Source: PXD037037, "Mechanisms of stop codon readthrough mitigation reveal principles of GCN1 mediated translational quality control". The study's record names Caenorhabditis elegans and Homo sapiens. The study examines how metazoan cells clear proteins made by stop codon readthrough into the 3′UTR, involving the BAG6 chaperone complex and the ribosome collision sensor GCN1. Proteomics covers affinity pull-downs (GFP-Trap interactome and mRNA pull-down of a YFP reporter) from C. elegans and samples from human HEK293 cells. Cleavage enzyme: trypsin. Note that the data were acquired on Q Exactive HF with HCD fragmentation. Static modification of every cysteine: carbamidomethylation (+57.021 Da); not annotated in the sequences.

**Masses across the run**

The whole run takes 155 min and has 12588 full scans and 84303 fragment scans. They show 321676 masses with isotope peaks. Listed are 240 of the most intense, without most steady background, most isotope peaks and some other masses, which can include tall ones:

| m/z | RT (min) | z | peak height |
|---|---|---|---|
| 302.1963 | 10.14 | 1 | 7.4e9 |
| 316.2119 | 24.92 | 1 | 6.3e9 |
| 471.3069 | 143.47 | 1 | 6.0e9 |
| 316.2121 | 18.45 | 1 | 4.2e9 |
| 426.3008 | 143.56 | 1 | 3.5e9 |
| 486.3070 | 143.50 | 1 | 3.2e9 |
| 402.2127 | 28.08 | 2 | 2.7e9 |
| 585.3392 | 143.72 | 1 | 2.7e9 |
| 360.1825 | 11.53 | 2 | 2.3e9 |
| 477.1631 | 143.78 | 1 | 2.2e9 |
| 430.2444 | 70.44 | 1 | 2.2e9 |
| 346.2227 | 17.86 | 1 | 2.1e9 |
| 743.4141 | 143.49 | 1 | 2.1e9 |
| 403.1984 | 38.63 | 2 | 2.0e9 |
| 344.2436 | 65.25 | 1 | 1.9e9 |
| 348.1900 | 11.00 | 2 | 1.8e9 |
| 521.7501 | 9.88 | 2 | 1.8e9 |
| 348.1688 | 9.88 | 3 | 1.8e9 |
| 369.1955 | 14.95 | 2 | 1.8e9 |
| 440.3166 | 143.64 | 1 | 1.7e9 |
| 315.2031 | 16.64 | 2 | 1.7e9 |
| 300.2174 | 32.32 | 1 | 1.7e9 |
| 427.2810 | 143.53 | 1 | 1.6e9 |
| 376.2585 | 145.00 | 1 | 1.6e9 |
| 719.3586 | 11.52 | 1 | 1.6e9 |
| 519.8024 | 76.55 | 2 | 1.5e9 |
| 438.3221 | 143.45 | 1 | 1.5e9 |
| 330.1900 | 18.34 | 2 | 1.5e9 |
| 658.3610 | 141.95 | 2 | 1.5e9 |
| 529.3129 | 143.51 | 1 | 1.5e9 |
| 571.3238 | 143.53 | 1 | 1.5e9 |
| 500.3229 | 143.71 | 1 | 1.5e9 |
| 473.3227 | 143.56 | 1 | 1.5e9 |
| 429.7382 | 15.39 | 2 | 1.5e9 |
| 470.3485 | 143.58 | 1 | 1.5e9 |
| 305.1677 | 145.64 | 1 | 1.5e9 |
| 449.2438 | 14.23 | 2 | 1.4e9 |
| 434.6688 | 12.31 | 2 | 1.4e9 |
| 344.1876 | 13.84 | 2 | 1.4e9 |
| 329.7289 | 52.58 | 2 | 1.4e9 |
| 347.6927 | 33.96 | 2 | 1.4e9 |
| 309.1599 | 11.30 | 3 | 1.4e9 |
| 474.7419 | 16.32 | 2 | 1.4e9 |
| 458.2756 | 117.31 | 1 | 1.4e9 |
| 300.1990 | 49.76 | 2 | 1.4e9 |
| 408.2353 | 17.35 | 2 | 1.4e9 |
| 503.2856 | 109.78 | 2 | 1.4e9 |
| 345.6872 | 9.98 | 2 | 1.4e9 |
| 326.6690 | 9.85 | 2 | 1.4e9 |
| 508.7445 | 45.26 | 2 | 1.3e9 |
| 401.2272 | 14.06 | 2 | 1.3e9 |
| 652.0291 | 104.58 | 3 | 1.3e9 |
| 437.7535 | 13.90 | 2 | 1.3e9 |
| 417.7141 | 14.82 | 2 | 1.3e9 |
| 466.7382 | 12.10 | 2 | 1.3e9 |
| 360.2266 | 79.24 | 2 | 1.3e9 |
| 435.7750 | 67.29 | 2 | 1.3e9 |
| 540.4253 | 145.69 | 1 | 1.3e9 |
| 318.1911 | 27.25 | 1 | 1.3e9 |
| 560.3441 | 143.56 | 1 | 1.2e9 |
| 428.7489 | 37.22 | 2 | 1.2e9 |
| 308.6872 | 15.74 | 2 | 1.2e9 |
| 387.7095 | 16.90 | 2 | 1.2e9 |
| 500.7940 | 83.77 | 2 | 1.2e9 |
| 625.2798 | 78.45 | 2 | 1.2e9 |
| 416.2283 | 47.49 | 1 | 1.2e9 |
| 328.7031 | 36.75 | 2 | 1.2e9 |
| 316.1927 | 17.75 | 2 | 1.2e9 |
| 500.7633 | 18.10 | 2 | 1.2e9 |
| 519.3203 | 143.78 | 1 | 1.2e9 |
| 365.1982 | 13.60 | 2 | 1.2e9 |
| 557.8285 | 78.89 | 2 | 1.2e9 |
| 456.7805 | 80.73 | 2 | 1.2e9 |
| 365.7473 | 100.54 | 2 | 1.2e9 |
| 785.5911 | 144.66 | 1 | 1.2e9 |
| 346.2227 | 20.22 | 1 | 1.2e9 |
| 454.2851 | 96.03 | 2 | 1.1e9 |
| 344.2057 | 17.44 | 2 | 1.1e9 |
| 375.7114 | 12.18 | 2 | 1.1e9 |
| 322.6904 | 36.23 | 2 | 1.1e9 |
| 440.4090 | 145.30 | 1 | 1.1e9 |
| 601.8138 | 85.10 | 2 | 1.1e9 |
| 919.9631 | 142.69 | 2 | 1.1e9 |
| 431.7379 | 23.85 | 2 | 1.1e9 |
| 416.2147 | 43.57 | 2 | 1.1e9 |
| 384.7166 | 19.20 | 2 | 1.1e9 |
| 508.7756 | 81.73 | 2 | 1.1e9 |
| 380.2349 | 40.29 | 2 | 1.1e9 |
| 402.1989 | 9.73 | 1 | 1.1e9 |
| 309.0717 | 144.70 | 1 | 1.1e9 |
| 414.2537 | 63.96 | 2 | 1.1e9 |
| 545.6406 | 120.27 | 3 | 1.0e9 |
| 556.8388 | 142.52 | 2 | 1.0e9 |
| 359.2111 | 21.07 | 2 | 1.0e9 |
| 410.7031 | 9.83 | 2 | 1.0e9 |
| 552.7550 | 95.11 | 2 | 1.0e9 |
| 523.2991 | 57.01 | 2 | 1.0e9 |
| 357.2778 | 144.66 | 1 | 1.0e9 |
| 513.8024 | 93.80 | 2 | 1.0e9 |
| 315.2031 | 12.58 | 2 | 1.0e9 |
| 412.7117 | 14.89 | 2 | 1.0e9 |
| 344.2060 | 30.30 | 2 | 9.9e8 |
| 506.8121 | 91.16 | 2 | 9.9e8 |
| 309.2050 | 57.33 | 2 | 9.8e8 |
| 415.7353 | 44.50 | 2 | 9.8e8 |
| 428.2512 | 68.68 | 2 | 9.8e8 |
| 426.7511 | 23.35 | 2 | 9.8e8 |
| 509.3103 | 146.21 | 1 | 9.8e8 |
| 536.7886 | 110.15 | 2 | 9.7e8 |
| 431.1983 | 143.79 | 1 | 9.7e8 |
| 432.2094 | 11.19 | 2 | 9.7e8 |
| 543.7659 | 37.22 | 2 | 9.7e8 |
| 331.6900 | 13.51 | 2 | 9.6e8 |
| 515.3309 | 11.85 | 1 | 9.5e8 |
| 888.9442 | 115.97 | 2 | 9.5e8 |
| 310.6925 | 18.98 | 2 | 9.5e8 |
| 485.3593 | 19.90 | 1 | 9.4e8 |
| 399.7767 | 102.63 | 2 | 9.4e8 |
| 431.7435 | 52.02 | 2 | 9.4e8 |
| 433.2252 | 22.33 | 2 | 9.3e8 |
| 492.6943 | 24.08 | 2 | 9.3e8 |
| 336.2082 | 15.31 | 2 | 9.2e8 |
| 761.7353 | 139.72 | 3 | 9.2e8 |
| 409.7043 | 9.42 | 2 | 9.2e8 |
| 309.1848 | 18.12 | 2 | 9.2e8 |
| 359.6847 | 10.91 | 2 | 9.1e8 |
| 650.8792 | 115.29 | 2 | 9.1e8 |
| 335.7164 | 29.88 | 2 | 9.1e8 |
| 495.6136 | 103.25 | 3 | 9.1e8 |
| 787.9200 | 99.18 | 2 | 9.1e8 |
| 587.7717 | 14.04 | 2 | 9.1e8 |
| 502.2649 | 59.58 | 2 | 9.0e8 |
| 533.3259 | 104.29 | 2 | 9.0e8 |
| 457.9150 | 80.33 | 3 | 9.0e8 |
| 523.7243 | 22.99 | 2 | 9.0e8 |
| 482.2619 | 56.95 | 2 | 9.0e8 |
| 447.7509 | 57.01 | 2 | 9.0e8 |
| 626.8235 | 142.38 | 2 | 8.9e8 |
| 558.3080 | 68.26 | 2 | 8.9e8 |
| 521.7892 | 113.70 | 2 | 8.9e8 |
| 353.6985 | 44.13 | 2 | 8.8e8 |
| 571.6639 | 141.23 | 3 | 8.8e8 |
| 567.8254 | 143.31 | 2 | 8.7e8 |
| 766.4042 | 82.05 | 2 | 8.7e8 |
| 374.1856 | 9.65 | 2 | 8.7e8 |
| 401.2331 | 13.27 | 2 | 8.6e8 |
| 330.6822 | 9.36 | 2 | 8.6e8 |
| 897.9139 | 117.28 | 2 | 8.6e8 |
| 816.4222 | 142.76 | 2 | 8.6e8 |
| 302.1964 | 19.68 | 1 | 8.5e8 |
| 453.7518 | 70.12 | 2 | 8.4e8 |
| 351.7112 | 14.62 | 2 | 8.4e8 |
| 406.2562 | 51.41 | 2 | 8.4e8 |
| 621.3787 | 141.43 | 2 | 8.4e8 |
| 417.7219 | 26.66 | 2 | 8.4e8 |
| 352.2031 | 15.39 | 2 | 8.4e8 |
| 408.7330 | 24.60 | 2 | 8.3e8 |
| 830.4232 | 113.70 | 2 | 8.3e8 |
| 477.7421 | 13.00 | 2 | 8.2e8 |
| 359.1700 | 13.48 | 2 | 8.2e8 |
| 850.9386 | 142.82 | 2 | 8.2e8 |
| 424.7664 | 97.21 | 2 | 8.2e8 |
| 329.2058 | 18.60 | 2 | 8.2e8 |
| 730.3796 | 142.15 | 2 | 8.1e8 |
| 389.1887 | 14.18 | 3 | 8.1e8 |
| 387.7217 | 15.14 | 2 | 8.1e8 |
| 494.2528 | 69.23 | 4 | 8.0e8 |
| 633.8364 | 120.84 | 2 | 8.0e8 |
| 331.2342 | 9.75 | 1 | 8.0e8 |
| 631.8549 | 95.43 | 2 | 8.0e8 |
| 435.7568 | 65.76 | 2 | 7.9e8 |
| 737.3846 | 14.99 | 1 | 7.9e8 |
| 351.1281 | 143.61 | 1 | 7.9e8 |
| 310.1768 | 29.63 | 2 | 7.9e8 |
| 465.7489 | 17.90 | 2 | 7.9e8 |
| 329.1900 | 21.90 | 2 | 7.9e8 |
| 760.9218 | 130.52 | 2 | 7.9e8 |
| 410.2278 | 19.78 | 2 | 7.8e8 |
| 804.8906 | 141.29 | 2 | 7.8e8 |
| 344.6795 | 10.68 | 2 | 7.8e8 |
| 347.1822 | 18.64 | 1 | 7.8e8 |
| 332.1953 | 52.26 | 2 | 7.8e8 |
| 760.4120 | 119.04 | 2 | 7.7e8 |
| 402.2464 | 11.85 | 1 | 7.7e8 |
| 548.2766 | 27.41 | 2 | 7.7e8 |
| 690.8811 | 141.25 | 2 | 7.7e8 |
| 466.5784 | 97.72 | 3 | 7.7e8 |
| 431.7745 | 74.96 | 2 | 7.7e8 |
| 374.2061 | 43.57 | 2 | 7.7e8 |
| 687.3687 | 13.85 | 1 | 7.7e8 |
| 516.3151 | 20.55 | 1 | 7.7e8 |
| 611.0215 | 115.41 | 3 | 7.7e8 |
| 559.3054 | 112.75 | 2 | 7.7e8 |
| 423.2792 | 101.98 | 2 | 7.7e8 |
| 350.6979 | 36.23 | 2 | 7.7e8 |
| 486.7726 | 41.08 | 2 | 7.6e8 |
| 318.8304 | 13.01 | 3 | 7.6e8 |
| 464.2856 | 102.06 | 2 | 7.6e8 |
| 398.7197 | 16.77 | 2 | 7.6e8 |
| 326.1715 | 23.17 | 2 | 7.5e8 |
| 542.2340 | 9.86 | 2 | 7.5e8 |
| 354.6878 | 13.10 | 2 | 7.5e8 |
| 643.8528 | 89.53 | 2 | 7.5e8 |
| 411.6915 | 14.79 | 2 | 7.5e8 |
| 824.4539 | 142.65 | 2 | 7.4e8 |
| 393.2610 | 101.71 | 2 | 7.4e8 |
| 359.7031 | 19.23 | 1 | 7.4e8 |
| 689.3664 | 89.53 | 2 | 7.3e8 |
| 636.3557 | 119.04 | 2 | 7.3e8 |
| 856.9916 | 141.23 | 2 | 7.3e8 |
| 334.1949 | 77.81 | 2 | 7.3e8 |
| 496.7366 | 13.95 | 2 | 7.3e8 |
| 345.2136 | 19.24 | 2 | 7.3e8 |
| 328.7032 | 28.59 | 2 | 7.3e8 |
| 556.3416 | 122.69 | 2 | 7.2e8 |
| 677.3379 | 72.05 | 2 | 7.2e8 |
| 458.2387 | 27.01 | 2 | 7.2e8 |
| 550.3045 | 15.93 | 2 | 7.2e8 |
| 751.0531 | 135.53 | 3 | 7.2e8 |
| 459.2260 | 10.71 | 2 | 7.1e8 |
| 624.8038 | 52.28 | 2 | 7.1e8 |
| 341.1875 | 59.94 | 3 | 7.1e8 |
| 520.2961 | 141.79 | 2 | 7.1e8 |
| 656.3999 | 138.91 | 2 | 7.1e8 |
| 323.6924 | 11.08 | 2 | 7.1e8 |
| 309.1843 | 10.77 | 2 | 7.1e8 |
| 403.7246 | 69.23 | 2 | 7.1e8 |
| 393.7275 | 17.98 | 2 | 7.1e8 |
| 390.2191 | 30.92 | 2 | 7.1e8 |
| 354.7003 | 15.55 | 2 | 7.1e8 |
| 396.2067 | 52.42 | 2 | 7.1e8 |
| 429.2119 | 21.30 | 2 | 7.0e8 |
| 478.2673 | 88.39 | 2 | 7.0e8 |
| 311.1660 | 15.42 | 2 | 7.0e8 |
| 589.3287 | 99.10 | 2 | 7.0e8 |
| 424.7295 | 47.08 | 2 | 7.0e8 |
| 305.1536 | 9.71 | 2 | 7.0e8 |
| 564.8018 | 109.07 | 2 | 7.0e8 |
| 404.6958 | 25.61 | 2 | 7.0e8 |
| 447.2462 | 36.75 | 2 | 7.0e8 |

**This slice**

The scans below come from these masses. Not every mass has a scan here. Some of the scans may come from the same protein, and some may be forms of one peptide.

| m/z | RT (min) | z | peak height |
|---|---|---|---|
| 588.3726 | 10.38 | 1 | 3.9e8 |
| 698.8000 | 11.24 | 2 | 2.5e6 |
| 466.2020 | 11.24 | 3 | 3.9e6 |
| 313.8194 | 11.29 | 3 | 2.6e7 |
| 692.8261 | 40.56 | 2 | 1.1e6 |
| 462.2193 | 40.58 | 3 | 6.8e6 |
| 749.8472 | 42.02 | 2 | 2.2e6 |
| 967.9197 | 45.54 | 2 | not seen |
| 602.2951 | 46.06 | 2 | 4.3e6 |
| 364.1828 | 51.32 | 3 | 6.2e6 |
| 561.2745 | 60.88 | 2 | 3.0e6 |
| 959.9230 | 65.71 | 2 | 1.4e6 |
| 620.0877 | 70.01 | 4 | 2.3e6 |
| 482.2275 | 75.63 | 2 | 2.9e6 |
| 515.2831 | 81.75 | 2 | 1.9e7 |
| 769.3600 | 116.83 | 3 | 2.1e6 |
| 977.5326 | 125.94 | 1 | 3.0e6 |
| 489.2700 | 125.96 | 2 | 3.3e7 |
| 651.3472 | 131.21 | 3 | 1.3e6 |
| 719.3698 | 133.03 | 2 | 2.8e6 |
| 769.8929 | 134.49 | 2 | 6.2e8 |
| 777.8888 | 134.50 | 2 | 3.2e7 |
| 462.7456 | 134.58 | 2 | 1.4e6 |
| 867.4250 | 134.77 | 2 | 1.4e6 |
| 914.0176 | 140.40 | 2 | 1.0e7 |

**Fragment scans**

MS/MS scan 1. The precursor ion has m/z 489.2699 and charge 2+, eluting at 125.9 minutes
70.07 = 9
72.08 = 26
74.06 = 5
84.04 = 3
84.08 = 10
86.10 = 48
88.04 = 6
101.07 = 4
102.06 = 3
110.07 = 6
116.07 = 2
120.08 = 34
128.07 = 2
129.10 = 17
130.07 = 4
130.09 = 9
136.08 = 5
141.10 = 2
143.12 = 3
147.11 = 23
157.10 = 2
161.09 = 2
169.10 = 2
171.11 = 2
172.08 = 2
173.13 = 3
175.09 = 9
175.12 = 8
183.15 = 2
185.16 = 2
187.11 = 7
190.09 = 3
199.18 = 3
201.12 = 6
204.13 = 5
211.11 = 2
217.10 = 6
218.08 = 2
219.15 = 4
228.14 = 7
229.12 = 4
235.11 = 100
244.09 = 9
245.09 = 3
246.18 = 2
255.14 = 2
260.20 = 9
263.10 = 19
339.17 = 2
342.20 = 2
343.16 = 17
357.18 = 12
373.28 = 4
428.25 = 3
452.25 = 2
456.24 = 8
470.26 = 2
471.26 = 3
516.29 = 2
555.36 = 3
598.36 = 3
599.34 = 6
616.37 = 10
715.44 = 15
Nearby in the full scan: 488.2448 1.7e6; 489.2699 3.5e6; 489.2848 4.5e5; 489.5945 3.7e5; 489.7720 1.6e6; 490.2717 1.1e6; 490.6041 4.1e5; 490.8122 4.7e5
Candidate peptides:
#1 DFVQDLIK (very likely)
From: TOM1-like protein 2 (tmyb-1, Q95QX5)
Matched peaks: 72.08 immonium V; 84.04 immonium Q-NH3; 84.08 immonium K-NH3; 86.10 immonium L/I; 88.04 a1+; 101.07 immonium Q; 120.08 immonium F; 129.10 y1-H2O+; 130.09 y1-NH3+; 147.11 y1+; 201.12 internal DL-CO; 228.14 internal VQ; 229.12 internal DL; 235.11 a2+; 244.09 internal QD; 245.09 b2-H2O+; 260.20 y2+; 263.10 b2+; 342.20 internal DLI; 343.16 internal VQD; 357.18 internal QDL; 373.28 y3+; 456.24 internal VQDL; 470.26 internal QDLI; 598.36 y5-H2O+; 599.34 y5-NH3+; 616.37 y5+; 715.44 y6+

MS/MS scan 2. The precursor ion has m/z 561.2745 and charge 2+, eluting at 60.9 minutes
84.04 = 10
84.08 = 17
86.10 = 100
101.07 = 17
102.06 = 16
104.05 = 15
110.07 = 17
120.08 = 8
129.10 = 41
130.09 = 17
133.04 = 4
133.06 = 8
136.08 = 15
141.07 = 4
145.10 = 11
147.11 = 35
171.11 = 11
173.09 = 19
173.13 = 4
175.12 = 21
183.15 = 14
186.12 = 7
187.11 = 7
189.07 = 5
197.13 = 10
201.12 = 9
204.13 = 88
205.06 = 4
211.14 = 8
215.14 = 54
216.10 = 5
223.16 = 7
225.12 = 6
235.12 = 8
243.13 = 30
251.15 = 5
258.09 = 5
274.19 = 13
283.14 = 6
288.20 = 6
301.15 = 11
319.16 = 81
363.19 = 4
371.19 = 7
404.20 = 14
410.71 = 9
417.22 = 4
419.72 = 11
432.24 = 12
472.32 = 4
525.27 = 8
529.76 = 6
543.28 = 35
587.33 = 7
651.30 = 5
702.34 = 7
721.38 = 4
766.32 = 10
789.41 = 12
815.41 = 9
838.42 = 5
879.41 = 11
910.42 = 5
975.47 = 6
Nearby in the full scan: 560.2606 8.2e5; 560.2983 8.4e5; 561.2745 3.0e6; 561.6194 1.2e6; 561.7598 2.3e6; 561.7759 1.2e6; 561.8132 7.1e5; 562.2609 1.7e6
Candidate peptides:
#1 LEIDEEM[Oxidation]VK (near certain)
From: Large ribosomal subunit protein mL37 (mrpl-37, O18199)
Matched peaks: 84.04 immonium E-H2O; 84.08 immonium K-NH3; 86.10 immonium L/I; 102.06 immonium E; 104.05 immonium M; 129.10 y1-H2O+; 130.09 y1-NH3+; 147.11 y1+; 215.14 a2+; 225.12 b2-H2O+; 243.13 b2+; 651.30 y5+; 766.32 y6+; 815.41 y7-CH4SO+; 879.41 y7+

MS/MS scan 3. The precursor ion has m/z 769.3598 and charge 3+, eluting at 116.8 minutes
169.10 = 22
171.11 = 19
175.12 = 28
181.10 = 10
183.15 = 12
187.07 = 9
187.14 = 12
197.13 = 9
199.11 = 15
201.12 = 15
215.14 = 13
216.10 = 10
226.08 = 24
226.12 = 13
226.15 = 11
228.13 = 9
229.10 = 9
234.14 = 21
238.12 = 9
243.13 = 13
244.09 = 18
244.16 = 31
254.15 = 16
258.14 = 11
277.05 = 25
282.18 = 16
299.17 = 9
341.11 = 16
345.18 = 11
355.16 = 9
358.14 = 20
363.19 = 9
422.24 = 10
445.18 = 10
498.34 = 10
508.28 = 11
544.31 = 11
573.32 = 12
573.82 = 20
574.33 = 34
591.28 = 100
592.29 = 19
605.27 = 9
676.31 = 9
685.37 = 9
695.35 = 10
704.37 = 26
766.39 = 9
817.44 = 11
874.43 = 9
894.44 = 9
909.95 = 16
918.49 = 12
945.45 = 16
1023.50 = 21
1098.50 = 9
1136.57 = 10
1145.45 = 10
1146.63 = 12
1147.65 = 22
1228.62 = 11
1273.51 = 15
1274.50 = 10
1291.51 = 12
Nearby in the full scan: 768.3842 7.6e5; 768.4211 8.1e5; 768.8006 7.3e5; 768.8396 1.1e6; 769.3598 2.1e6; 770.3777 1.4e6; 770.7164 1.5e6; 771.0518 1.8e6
Candidate peptides:
#1 ENDEAADRFDAGPTLLPMESK (near certain)
From: peptidylprolyl isomerase (fkb-7, O61826)
Matched peaks: 216.10 a2+; 226.08 b2-H2O+; 226.12 internal AGP; 234.14 y2+; 244.09 b2+; 341.11 b3-H2O+; 345.18 y3-H2O+; 358.14 internal PME; 363.19 y3+; 508.28 y9++; 591.28 y5+; 704.37 y6+; 817.44 y7+; 874.43 y16++; 909.95 y17++; 918.49 y8+; 1145.45 b10-H2O+; 1273.51 b12-H2O+; 1274.50 b12-NH3+; 1291.51 b12+

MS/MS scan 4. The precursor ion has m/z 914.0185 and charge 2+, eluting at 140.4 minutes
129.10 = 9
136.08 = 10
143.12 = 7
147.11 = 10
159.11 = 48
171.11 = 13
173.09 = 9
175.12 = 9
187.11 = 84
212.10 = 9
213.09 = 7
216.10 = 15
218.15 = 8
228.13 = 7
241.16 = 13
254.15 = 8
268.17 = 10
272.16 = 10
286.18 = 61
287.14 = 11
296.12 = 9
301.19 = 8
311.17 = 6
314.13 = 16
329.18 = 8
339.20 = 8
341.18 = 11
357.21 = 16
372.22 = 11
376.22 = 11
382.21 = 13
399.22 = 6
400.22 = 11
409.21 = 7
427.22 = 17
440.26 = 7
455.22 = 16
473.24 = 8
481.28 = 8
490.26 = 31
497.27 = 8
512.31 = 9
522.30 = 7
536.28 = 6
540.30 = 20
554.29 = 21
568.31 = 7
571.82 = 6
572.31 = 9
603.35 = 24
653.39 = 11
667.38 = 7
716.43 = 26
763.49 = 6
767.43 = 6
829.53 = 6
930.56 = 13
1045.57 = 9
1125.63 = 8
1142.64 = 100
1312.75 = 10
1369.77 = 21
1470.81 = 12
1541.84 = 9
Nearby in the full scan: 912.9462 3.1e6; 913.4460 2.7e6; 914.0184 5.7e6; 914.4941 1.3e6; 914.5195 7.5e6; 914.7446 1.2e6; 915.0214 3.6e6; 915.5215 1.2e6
Candidate peptides:
#1 SVVATGGLPDTILLNSAAK (near certain)
From: Large ribosomal subunit protein mL37 (mrpl-37, O18199)
Matched peaks: 129.10 y1-H2O+; 143.12 internal VA-CO; 147.11 y1+; 159.11 a2+; 171.11 internal VA; 173.09 internal AT; 187.11 b2+; 213.09 internal PD; 216.10 internal TGG; 218.15 y2+; 228.13 internal LN; 268.17 b3-H2O+; 272.16 y3-NH3+; 286.18 b3+; 287.14 internal ATGG; 296.12 internal PDT-H2O; 314.13 internal PDT; 329.18 internal VATG; 339.20 b4-H2O+; 357.21 b4+; 376.22 y4+; 427.22 internal LPDT; 473.24 y5-NH3+; 490.26 y5+; 497.27 b6-H2O+; 540.30 internal PDTIL; 554.29 b7-H2O+; 571.82 y11++; 572.31 b7+; 603.35 y6+; 653.39 internal PDTILL; 667.38 b8-H2O+; 716.43 y7+; 930.56 y9+; 1142.64 y11+; 1312.75 y13+; 1369.77 y14+; 1470.81 y15+

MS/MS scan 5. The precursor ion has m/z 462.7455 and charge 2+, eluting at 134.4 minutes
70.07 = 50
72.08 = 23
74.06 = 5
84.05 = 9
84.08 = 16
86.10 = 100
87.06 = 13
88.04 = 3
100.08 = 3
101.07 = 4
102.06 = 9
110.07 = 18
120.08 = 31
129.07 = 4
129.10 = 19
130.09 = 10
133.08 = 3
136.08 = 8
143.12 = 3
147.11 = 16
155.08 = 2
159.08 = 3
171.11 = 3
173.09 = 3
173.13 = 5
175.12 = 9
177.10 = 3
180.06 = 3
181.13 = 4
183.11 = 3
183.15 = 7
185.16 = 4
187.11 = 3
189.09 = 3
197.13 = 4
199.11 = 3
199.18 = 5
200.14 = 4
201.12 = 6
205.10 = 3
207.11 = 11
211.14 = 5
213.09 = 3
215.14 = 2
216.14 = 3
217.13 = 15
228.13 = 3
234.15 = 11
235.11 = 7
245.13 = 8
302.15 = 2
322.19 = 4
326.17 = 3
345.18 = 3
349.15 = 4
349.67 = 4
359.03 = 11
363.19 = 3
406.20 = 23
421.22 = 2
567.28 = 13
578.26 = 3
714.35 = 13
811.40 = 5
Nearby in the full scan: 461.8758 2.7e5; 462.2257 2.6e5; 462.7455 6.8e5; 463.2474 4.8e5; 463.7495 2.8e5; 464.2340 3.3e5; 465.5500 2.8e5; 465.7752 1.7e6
Candidate peptides:
#1 IPFGFESK (near certain)
From: Small ribosomal subunit protein eS24 (rps-24, Q1XFY9)
Matched peaks: 70.07 immonium P; 84.05 immonium E-H2O; 84.08 immonium K-NH3; 86.10 immonium L/I; 102.06 immonium E; 120.08 immonium F; 129.10 y1-H2O+; 130.09 y1-NH3+; 147.11 y1+; 177.10 internal FG-CO; 183.15 a2+; 205.10 internal FG; 211.14 b2+; 216.14 y2-H2O+; 217.13 internal PF-CO; 234.15 y2+; 245.13 internal PF; 302.15 internal PFG; 345.18 y3-H2O+; 363.19 y3+; 406.20 y7++; 567.28 y5+; 578.26 internal PFGFE; 714.35 y6+; 811.40 y7+

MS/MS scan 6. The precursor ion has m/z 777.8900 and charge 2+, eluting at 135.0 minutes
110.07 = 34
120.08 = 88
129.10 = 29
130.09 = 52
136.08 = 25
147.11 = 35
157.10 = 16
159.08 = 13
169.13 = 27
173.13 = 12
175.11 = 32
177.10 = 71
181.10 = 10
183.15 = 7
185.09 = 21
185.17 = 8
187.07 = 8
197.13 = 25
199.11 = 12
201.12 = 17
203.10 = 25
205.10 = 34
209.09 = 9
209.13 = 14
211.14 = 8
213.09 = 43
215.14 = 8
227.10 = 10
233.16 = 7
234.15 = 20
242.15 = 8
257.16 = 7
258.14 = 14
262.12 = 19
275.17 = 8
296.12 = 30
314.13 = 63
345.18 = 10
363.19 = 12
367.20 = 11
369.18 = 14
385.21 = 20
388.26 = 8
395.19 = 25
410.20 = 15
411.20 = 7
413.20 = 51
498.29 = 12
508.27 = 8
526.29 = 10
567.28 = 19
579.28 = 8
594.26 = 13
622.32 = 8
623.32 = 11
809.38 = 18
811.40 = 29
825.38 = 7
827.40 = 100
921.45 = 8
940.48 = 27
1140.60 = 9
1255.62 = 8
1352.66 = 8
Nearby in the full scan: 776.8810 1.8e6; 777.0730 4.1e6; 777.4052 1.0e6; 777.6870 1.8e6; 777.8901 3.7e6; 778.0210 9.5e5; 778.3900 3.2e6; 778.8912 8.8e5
Compared with scan 5, the neutral mass is about 630.29 Da heavier. Shared peaks include scan 5's y1+, y2+, y3+ and y5+.
Candidate peptides:
#1 TTPDTVIP[Oxidation]FGFESK (likely)
From: Small ribosomal subunit protein eS24 (rps-24, Q1XFY9), if the peptide is right
Matched peaks: 120.08 immonium F; 129.10 y1-H2O+; 130.09 y1-NH3+; 147.11 y1+; 175.11 a2+; 185.09 b2-H2O+; 203.10 b2+; 234.15 y2+; 314.13 internal TPD; 345.18 y3-H2O+; 363.19 y3+; 413.20 internal PDTV; 567.28 y5+; 594.26 internal P[Oxidation]FGFE; 809.38 y7-H2O+; 827.40 y7+; 940.48 y8+; 1140.60 y10+; 1255.62 y11+; 1352.66 y12+

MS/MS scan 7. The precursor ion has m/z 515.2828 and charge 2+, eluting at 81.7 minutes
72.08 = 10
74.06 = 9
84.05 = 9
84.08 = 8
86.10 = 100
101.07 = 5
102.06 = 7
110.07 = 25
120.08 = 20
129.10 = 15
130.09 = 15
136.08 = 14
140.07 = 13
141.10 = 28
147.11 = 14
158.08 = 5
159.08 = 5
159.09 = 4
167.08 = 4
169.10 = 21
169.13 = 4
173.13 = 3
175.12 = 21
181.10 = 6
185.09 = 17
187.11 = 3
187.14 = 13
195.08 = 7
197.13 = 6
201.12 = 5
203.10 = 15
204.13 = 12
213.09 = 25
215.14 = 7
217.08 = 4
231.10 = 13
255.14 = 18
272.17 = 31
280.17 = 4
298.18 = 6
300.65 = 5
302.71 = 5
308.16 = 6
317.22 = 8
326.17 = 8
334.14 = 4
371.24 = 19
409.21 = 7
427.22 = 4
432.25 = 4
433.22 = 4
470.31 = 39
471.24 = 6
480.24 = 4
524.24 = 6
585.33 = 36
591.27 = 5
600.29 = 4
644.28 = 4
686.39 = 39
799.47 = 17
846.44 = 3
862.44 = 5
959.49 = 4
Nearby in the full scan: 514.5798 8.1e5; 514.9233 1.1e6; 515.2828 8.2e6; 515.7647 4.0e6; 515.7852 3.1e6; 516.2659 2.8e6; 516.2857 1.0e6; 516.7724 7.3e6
Candidate peptides:
#1 ETLTDVVPR (near certain)
From: TOM1-like protein 2 (tmyb-1, Q95QX5)
Matched peaks: 72.08 immonium V; 74.06 immonium T; 84.05 immonium E-H2O; 86.10 immonium L/I; 102.06 a1+; 169.13 internal VP-CO; 175.12 y1+; 187.14 internal TL-CO; 197.13 internal VP; 203.10 a2+; 213.09 b2-H2O+; 215.14 internal TL; 217.08 internal TD; 231.10 b2+; 255.14 y2-NH3+; 272.17 y2+; 326.17 b3-H2O+; 371.24 y3+; 427.22 b4-H2O+; 470.31 y4+; 585.33 y5+; 686.39 y6+; 799.47 y7+

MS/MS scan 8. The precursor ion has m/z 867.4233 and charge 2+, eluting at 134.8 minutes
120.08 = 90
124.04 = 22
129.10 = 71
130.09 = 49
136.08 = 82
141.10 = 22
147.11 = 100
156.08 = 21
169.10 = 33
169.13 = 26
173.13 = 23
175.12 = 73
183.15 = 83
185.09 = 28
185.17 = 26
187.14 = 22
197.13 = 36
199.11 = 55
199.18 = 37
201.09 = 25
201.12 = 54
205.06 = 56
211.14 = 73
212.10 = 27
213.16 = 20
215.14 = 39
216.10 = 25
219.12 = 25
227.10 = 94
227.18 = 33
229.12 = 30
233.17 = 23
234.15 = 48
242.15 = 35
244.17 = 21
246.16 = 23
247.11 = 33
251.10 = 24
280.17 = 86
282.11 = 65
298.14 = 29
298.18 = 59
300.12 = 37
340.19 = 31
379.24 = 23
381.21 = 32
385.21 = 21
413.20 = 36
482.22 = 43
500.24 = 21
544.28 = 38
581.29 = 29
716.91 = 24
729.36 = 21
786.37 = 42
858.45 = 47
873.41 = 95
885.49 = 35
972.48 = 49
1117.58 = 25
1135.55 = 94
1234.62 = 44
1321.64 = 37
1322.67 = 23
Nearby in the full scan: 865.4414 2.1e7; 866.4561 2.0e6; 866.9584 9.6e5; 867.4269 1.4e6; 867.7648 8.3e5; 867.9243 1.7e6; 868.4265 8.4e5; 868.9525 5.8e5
Candidate peptides:
#1 DSPLSVYVSGGQYFSK (near certain)
From: Large ribosomal subunit protein mL37 (mrpl-37, O18199)
Matched peaks: 120.08 immonium F; 129.10 y1-H2O+; 130.09 y1-NH3+; 136.08 immonium Y; 147.11 y1+; 234.15 y2+; 280.17 internal SPL-H2O; 282.11 b3-H2O+; 298.18 internal SPL; 300.12 b3+; 381.21 y3+; 385.21 a4+; 413.20 b4+; 482.22 b5-H2O+; 500.24 b5+; 544.28 y4+; 581.29 b6-H2O+; 729.36 y6+; 786.37 y7+; 873.41 y8+; 972.48 y9+; 1135.55 y10+; 1234.62 y11+; 1321.64 y12+

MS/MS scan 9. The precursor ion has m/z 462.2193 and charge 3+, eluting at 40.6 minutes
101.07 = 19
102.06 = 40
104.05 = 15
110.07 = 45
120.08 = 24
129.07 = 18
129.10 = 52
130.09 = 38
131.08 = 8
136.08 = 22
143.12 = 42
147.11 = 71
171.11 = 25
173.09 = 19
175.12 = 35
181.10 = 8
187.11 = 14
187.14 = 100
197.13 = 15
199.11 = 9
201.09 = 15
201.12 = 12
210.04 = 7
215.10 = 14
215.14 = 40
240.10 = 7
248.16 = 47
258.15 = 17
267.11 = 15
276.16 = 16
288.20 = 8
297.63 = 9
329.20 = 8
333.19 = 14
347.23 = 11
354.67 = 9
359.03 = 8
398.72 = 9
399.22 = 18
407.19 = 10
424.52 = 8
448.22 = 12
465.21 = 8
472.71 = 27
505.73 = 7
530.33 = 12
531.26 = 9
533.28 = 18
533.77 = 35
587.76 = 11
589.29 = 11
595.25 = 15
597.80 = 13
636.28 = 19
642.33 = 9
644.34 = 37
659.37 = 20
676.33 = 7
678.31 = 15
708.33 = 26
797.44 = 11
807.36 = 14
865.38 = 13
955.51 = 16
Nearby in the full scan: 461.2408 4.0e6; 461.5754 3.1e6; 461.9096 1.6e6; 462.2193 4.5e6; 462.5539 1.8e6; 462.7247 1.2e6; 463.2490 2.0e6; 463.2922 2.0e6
Candidate peptides:
#1 LPTEHEAAEMEK (near certain)
From: TOM1-like protein 2 (tmyb-1, Q95QX5)
Matched peaks: 102.06 immonium E; 104.05 immonium M; 110.07 immonium H; 129.10 y1-H2O+; 130.09 y1-NH3+; 147.11 y1+; 258.15 y2-H2O+; 276.16 y2+; 407.19 y3+; 424.52 y11+++; 465.21 internal PTEH; 472.71 y8++; 587.76 y10++; 636.28 y11++; 678.31 y6+; 807.36 y7+

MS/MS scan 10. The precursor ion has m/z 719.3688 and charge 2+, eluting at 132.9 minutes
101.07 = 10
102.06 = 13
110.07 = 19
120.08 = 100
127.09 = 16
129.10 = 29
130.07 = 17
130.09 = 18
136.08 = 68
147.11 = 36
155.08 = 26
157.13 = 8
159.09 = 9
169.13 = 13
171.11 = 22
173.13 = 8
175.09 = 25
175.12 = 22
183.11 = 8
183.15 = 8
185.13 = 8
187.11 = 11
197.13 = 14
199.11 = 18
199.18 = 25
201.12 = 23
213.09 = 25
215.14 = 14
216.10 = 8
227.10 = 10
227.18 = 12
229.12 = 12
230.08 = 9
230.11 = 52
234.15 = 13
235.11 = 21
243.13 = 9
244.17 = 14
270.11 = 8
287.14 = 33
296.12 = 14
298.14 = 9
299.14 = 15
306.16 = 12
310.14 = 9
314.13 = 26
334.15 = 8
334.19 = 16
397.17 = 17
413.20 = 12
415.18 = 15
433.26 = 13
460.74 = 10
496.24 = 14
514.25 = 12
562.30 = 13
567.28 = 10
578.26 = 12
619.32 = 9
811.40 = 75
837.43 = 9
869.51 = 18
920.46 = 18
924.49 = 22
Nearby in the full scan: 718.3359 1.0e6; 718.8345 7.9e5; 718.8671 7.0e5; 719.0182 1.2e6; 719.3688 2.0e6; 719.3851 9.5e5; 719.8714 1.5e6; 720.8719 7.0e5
Relative to scan 5, the neutral mass is about 513.25 Da heavier. The peaks in common include scan 5's y1+, y2+, y5+ and y7+.
Candidate peptides:
#1 TPDTVIPFGFESK (near certain)
From: Small ribosomal subunit protein eS24 (rps-24, Q1XFY9)
Matched peaks: 102.06 immonium E; 120.08 immonium F; 129.10 y1-H2O+; 130.09 y1-NH3+; 147.11 y1+; 171.11 a2+; 199.11 b2+; 234.15 y2+; 296.12 b3-H2O+; 314.13 b3+; 397.17 b4-H2O+; 413.20 internal PDTV; 415.18 b4+; 496.24 b5-H2O+; 514.25 b5+; 567.28 y5+; 578.26 internal PFGFE; 811.40 y7+; 924.49 y8+

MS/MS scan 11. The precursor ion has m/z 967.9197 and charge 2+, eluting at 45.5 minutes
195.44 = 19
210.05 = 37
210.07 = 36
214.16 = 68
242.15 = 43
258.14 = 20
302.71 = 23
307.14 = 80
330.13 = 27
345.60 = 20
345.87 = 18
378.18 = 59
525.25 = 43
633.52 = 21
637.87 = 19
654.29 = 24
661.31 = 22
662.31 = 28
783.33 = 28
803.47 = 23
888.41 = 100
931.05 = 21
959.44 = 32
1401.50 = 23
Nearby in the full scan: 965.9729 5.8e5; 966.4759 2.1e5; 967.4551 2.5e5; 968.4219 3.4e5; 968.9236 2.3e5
Candidate peptides:
#1 QIVEDEM[Oxidation]DAPETGGGNEK (toss-up)
From: alpha-1,2-Mannosidase (mans-3, Q22120), if the peptide is right
Matched peaks: 214.16 a2+; 242.15 b2+; 258.14 y2-H2O+; 662.31 y7+; 888.41 y9+; 959.44 y10+

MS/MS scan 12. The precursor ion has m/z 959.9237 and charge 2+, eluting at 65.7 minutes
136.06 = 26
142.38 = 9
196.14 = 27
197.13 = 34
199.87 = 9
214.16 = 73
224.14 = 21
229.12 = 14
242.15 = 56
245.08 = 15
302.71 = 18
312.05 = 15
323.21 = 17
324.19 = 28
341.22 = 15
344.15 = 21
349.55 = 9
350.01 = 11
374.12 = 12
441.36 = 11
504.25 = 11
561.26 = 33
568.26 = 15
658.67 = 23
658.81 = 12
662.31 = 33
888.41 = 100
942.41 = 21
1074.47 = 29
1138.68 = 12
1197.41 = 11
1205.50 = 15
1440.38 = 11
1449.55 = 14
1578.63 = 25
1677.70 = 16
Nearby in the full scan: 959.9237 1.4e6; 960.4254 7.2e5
Candidate peptides:
#1 QIVEDEMDAPETGGGNEK (near certain)
From: alpha-1,2-Mannosidase (mans-3, Q22120)
Matched peaks: 214.16 a2+; 224.14 b2-H2O+; 229.12 internal VE; 242.15 b2+; 245.08 internal ED; 323.21 b3-H2O+; 324.19 b3-NH3+; 341.22 b3+; 344.15 internal VED; 374.12 internal EDE; 504.25 y5+; 561.26 y6+; 568.26 b5-NH3+; 662.31 y7+; 888.41 y9+; 942.41 y10-NH3+; 1074.47 y11+; 1205.50 y12+; 1449.55 y14+; 1578.63 y15+; 1677.70 y16+

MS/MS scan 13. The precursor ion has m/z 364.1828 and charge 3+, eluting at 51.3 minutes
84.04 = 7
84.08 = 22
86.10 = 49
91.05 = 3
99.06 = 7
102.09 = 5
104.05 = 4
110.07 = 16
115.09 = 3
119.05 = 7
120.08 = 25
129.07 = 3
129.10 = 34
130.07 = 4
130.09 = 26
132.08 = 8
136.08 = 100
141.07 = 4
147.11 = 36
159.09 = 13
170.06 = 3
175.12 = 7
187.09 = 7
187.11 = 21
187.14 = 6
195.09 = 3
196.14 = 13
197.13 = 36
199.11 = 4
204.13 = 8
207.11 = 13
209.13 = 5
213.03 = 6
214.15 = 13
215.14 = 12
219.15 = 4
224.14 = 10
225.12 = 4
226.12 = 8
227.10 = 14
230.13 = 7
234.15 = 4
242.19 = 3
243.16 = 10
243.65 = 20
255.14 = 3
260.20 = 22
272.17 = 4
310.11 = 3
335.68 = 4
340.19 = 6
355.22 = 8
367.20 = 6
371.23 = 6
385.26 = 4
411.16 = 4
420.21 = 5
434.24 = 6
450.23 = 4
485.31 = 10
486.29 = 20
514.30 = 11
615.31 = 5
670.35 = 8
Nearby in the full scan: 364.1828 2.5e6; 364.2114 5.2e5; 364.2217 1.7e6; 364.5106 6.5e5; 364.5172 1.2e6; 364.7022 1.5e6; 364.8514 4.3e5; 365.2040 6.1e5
Candidate peptides:
#1 YAWGHDTLK (toss-up)
From: alpha-1,2-Mannosidase (mans-3, Q22120), if the peptide is right
Matched peaks: 84.08 immonium K-NH3; 86.10 immonium L/I; 110.07 immonium H; 129.10 y1-H2O+; 130.09 y1-NH3+; 136.08 immonium Y; 147.11 y1+; 159.09 immonium W; 207.11 a2+; 230.13 y4-NH3++; 242.19 y2-H2O+; 260.20 y2+; 310.11 internal GHD; 335.68 y6++; 420.21 y7-NH3++; 670.35 y6+

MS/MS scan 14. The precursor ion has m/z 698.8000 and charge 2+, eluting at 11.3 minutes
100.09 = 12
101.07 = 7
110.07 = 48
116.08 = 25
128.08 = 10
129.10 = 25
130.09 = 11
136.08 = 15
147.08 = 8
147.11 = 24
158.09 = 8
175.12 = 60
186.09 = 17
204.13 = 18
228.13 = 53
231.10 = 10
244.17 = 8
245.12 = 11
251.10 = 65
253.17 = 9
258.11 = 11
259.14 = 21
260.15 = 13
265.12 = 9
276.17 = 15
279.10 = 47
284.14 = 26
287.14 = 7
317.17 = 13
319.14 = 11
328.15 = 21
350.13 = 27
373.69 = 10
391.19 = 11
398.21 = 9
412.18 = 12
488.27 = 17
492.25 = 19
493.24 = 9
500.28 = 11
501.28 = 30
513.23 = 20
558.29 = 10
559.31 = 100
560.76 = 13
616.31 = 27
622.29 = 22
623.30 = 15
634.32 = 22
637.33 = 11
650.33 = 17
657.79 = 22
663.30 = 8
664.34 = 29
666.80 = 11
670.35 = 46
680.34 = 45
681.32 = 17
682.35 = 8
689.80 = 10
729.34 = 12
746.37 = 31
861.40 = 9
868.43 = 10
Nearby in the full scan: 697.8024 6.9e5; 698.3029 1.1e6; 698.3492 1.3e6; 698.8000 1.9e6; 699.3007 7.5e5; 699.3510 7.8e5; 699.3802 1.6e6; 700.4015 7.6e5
Candidate peptides:
#1 DYAADDPNHNHK (near certain)
From: Ubiquitin carboxyl-terminal hydrolase 46 (usp-46, P34547)
Matched peaks: 110.07 immonium H; 129.10 y1-H2O+; 130.09 y1-NH3+; 136.08 immonium Y; 147.11 y1+; 251.10 a2+; 258.11 internal AAD; 279.10 b2+; 350.13 b3+; 373.69 y6++; 398.21 y3+; 689.80 precursor-H2O++; 729.34 y6-NH3+; 746.37 y6+; 861.40 y7+

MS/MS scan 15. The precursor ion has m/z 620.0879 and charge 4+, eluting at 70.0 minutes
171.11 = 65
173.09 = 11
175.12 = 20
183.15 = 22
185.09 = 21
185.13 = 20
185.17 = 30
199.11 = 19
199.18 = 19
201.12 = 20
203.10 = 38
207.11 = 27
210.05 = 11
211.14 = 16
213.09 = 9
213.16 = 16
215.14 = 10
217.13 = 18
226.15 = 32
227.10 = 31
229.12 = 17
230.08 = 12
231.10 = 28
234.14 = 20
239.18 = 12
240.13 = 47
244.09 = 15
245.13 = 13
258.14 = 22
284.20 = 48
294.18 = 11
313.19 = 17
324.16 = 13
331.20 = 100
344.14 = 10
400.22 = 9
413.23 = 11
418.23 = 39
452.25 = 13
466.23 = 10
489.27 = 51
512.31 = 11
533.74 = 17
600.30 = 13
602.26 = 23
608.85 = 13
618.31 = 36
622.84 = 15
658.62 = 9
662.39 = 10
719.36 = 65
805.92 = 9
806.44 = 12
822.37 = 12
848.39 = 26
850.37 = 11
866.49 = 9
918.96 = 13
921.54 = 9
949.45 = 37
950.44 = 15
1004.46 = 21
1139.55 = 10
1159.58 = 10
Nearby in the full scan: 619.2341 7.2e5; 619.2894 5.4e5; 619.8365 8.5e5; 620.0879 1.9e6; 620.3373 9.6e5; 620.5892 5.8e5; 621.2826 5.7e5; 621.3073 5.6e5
Candidate peptides:
#1 VAIVEKPEPKPEPITETEASPSK picked at isotope +1 (near certain)
From: SAP domain-containing protein (acin-1, P91156)
Matched peaks: 171.11 b2+; 183.15 internal PI-CO; 185.09 internal SP; 185.13 internal AI; 185.17 internal IV-CO; 199.11 internal PE-CO; 201.12 internal VE-CO; 203.10 internal TE-CO; 211.14 internal PI; 213.09 internal TE-H2O; 213.16 internal IV; 215.14 internal IT; 226.15 internal KP; 227.10 internal PE; 229.12 internal VE; 231.10 internal TE; 234.14 y2+; 240.13 internal EK-H2O; 258.14 internal EK; 284.20 b3+; 313.19 y3-H2O+; 324.16 internal PEP; 331.20 y3+; 400.22 y4-H2O+; 418.23 y4+; 452.25 internal KPEP; 466.23 y9-H2O++; 489.27 y5+; 512.31 b5+; 600.30 y6-H2O+; 618.31 y6+; 662.39 internal PKPEPI; 719.36 y7+; 805.92 y15++; 806.44 b15-NH3++; 848.39 y8+; 866.49 b8+; 918.96 y17++; 949.45 y9+; 1159.58 y11+

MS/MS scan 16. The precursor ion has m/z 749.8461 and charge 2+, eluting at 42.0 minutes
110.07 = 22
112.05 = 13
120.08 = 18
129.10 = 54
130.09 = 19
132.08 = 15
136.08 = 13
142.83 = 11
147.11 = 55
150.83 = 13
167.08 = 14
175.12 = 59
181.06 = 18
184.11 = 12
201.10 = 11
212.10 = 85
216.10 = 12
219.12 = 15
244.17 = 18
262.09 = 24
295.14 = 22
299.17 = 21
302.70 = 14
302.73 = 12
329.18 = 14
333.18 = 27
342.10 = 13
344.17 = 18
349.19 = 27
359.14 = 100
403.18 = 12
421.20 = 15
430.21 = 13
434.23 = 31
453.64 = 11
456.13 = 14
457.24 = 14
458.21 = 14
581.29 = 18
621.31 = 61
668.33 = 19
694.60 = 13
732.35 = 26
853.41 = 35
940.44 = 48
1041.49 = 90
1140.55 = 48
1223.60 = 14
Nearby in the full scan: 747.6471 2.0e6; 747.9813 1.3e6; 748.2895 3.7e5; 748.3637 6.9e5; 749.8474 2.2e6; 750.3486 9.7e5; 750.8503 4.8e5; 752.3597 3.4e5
Candidate peptides: no reliable match

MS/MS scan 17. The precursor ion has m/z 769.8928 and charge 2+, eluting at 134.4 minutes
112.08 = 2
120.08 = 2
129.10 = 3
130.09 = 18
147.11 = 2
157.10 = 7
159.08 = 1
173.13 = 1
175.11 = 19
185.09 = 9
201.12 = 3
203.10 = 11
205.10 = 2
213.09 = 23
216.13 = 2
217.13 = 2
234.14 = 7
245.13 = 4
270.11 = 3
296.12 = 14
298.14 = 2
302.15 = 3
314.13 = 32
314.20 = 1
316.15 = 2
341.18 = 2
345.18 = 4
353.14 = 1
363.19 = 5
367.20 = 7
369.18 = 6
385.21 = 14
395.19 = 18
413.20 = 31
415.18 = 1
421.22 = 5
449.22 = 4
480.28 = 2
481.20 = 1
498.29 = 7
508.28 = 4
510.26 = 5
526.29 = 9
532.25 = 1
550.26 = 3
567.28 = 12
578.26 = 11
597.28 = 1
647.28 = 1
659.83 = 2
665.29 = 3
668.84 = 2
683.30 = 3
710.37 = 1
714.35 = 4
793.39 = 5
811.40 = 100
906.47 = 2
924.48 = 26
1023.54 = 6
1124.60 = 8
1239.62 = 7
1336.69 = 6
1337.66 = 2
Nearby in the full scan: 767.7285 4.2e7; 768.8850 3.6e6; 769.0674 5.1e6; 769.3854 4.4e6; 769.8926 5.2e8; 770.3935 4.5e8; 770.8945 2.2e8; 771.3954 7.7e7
Against scan 10, this peptide measures about 101.05 Da heavier. Recurring here: scan 10's y1+, y2+, y5+, y7+ and y8+. Shifted by that mass: that scan's b3+ to 415.18 (b4+ here).
Candidate peptides:
#1 TTPDTVIPFGFESK (near certain)
From: Small ribosomal subunit protein eS24 (rps-24, Q1XFY9)
Matched peaks: 120.08 immonium F; 129.10 y1-H2O+; 130.09 y1-NH3+; 147.11 y1+; 173.13 internal TV-CO; 175.11 a2+; 185.09 b2-H2O+; 201.12 internal TV; 203.10 b2+; 205.10 internal FG; 213.09 internal PD; 216.13 y2-H2O+; 217.13 internal PF-CO; 234.14 y2+; 245.13 internal PF; 296.12 internal TPD-H2O; 298.14 internal DTV-H2O; 302.15 internal PFG; 314.13 internal TPD; 316.15 internal DTV; 345.18 y3-H2O+; 363.19 y3+; 413.20 internal PDTV; 415.18 b4+; 449.22 internal PFGF; 481.20 internal FGFE; 510.26 y4+; 526.29 internal PDTVI; 567.28 y5+; 578.26 internal PFGFE; 597.28 b6-H2O+; 659.83 y12-H2O++; 665.29 internal PFGFES; 668.84 y12++; 710.37 b7-H2O+; 714.35 y6+; 793.39 y7-H2O+; 811.40 y7+; 906.47 y8-H2O+; 924.48 y8+; 1023.54 y9+; 1124.60 y10+; 1239.62 y11+; 1336.69 y12+

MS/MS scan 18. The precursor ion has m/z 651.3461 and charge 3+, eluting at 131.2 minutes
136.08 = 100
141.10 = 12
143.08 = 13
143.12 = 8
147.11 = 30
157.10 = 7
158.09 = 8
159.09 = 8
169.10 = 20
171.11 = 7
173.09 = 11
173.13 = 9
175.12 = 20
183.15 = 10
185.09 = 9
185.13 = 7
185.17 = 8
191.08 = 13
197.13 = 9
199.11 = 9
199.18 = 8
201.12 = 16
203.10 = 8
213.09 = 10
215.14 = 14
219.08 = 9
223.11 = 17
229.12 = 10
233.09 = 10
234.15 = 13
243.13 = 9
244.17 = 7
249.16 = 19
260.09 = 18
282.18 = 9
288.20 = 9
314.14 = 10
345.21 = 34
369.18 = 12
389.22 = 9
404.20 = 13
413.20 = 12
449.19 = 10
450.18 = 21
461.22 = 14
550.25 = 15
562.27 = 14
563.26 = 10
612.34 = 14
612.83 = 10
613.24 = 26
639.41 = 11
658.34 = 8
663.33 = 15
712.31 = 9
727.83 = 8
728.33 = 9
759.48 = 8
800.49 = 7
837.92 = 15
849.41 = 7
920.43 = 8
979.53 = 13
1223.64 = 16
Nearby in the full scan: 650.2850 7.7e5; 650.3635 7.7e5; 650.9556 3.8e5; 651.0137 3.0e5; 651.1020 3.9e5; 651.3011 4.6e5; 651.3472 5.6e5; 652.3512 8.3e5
Candidate peptides:
#1 TTPDTVIPFGFESKIGGGK picked at isotope +1 (toss-up)
From: Small ribosomal subunit protein eS24 (rps-24, Q1XFY9), if the peptide is right
Matched peaks: 147.11 y1+; 185.09 b2-H2O+; 203.10 b2+; 979.53 y10+; 1223.64 y12+

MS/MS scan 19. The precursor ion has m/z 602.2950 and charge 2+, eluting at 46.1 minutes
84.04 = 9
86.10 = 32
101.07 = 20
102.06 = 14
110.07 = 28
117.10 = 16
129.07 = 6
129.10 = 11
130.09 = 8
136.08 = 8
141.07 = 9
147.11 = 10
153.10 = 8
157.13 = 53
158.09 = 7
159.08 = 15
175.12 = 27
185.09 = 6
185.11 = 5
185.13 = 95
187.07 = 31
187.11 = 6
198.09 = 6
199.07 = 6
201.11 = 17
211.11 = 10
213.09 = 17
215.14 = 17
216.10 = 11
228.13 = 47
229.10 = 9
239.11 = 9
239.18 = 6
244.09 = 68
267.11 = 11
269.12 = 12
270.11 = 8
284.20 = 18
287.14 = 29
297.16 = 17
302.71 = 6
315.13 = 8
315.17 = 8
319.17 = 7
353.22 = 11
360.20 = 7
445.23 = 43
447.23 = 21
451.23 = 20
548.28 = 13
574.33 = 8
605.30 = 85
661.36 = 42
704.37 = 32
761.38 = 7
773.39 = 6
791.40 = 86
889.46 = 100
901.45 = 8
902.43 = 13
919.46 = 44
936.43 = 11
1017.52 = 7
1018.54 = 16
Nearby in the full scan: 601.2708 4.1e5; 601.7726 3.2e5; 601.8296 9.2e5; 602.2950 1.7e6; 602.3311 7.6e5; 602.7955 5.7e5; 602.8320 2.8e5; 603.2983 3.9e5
Candidate peptides:
#1 GEGAPMSSAQIR (near certain)
From: peptidylprolyl isomerase (fkb-7, O61826)
Matched peaks: 84.04 immonium E-H2O; 86.10 immonium L/I; 101.07 immonium Q; 102.06 immonium E; 158.09 y1-NH3+; 159.08 a2+; 175.12 y1+; 187.07 b2+; 216.10 a3+; 244.09 b3+; 287.14 a4+; 315.13 b4+; 445.23 y8++; 574.33 y5+; 661.36 y6+; 889.46 y8+; 1017.52 y10+
Likely also present: ALVQSVGTGASGR (2+), giving 185.13 b2+; 284.20 b3+; 319.17 y3+; 447.23 y5+; 548.28 y6+; 605.30 y7+; 704.37 y8+; 791.40 y9+; 919.46 y10+

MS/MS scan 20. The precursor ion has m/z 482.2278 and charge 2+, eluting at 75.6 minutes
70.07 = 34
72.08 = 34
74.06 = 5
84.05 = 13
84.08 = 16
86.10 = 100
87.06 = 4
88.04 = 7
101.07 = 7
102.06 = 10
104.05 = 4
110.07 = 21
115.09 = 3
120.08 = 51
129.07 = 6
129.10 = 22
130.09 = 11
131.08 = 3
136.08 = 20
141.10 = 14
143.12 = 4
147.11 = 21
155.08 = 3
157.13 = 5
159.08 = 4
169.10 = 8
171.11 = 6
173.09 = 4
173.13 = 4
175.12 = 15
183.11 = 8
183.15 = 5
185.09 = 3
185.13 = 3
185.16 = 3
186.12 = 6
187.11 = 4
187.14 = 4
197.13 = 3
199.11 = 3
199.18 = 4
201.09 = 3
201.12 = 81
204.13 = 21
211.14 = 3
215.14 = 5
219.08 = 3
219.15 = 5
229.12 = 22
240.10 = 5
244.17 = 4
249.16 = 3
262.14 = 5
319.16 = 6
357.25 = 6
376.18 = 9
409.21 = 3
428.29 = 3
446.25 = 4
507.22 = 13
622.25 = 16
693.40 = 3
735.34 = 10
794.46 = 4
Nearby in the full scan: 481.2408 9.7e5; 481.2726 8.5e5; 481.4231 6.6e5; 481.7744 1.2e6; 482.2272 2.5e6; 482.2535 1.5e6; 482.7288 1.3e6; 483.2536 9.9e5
Candidate peptides:
#1 DLIDMGDGK (near certain)
From: TOM1-like protein 2 (tmyb-1, Q95QX5)
Matched peaks: 84.08 immonium K-NH3; 86.10 immonium L/I; 88.04 a1+; 104.05 immonium M; 129.10 y1-H2O+; 130.09 y1-NH3+; 147.11 y1+; 186.12 y2-H2O+; 187.11 y2-NH3+; 201.12 a2+; 204.13 y2+; 229.12 b2+; 319.16 y3+; 376.18 y4+; 507.22 y5+; 622.25 y6+; 735.34 y7+

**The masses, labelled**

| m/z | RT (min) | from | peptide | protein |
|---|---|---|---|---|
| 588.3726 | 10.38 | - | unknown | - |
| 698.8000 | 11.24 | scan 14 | DYAADDPNHNHK | usp-46 |
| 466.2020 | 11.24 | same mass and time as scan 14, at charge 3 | DYAADDPNHNHK | usp-46 |
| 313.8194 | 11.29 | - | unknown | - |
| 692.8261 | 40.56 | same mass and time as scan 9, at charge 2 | LPTEHEAAEMEK | tmyb-1 |
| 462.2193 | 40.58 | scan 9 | LPTEHEAAEMEK | tmyb-1 |
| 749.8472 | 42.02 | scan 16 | unknown | - |
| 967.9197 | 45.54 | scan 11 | QIVEDEM[Oxidation]DAPETGGGNEK (uncertain) | mans-3, if the peptide is right |
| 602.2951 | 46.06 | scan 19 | GEGAPMSSAQIR | fkb-7 |
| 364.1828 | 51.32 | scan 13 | YAWGHDTLK (only a guess) | mans-3, if the peptide is right |
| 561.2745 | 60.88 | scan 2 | LEIDEEM[Oxidation]VK | mrpl-37 |
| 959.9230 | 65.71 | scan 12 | QIVEDEMDAPETGGGNEK | mans-3 |
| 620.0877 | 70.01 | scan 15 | VAIVEKPEPKPEPITETEASPSK picked at isotope +1 | acin-1 |
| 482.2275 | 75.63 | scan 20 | DLIDMGDGK | tmyb-1 |
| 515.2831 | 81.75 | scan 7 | ETLTDVVPR | tmyb-1 |
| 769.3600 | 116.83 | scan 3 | ENDEAADRFDAGPTLLPMESK | fkb-7 |
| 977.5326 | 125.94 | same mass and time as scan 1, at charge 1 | DFVQDLIK | tmyb-1 |
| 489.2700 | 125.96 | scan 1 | DFVQDLIK | tmyb-1 |
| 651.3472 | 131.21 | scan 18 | TTPDTVIPFGFESKIGGGK picked at isotope +1 (uncertain) | rps-24, if the peptide is right |
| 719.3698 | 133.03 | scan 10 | TPDTVIPFGFESK | rps-24 |
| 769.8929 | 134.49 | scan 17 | TTPDTVIPFGFESK | rps-24 |
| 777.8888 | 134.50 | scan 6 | TTPDTVIP[Oxidation]FGFESK (uncertain) | rps-24, if the peptide is right |
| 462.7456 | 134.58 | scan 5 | IPFGFESK | rps-24 |
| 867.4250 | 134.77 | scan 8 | DSPLSVYVSGGQYFSK | mrpl-37 |
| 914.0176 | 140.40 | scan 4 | SVVATGGLPDTILLNSAAK | mrpl-37 |

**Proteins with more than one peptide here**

- Scans 1, 7, 9 and 20: 4 peptides of TOM1-like protein 2 (tmyb-1, Q95QX5). These scans cover residues 122-129, 270-278, 350-358 and 407-418 of its 437 residues.
- Scans 2, 4 and 8: 3 peptides of Large ribosomal subunit protein mL37 (mrpl-37, O18199). These scans cover residues 115-142 and 213-228 of its 432 residues.
- Scans 3 and 19: 2 peptides of peptidylprolyl isomerase (fkb-7, O61826). These scans cover residues 51-62 and 295-315 of its 318 residues.
- Scans 5, 10 and 17: 3 peptides of Small ribosomal subunit protein eS24 (rps-24, Q1XFY9). These scans cover residues 50-63 of its 131 residues. Scans 6 and 18 may belong here too.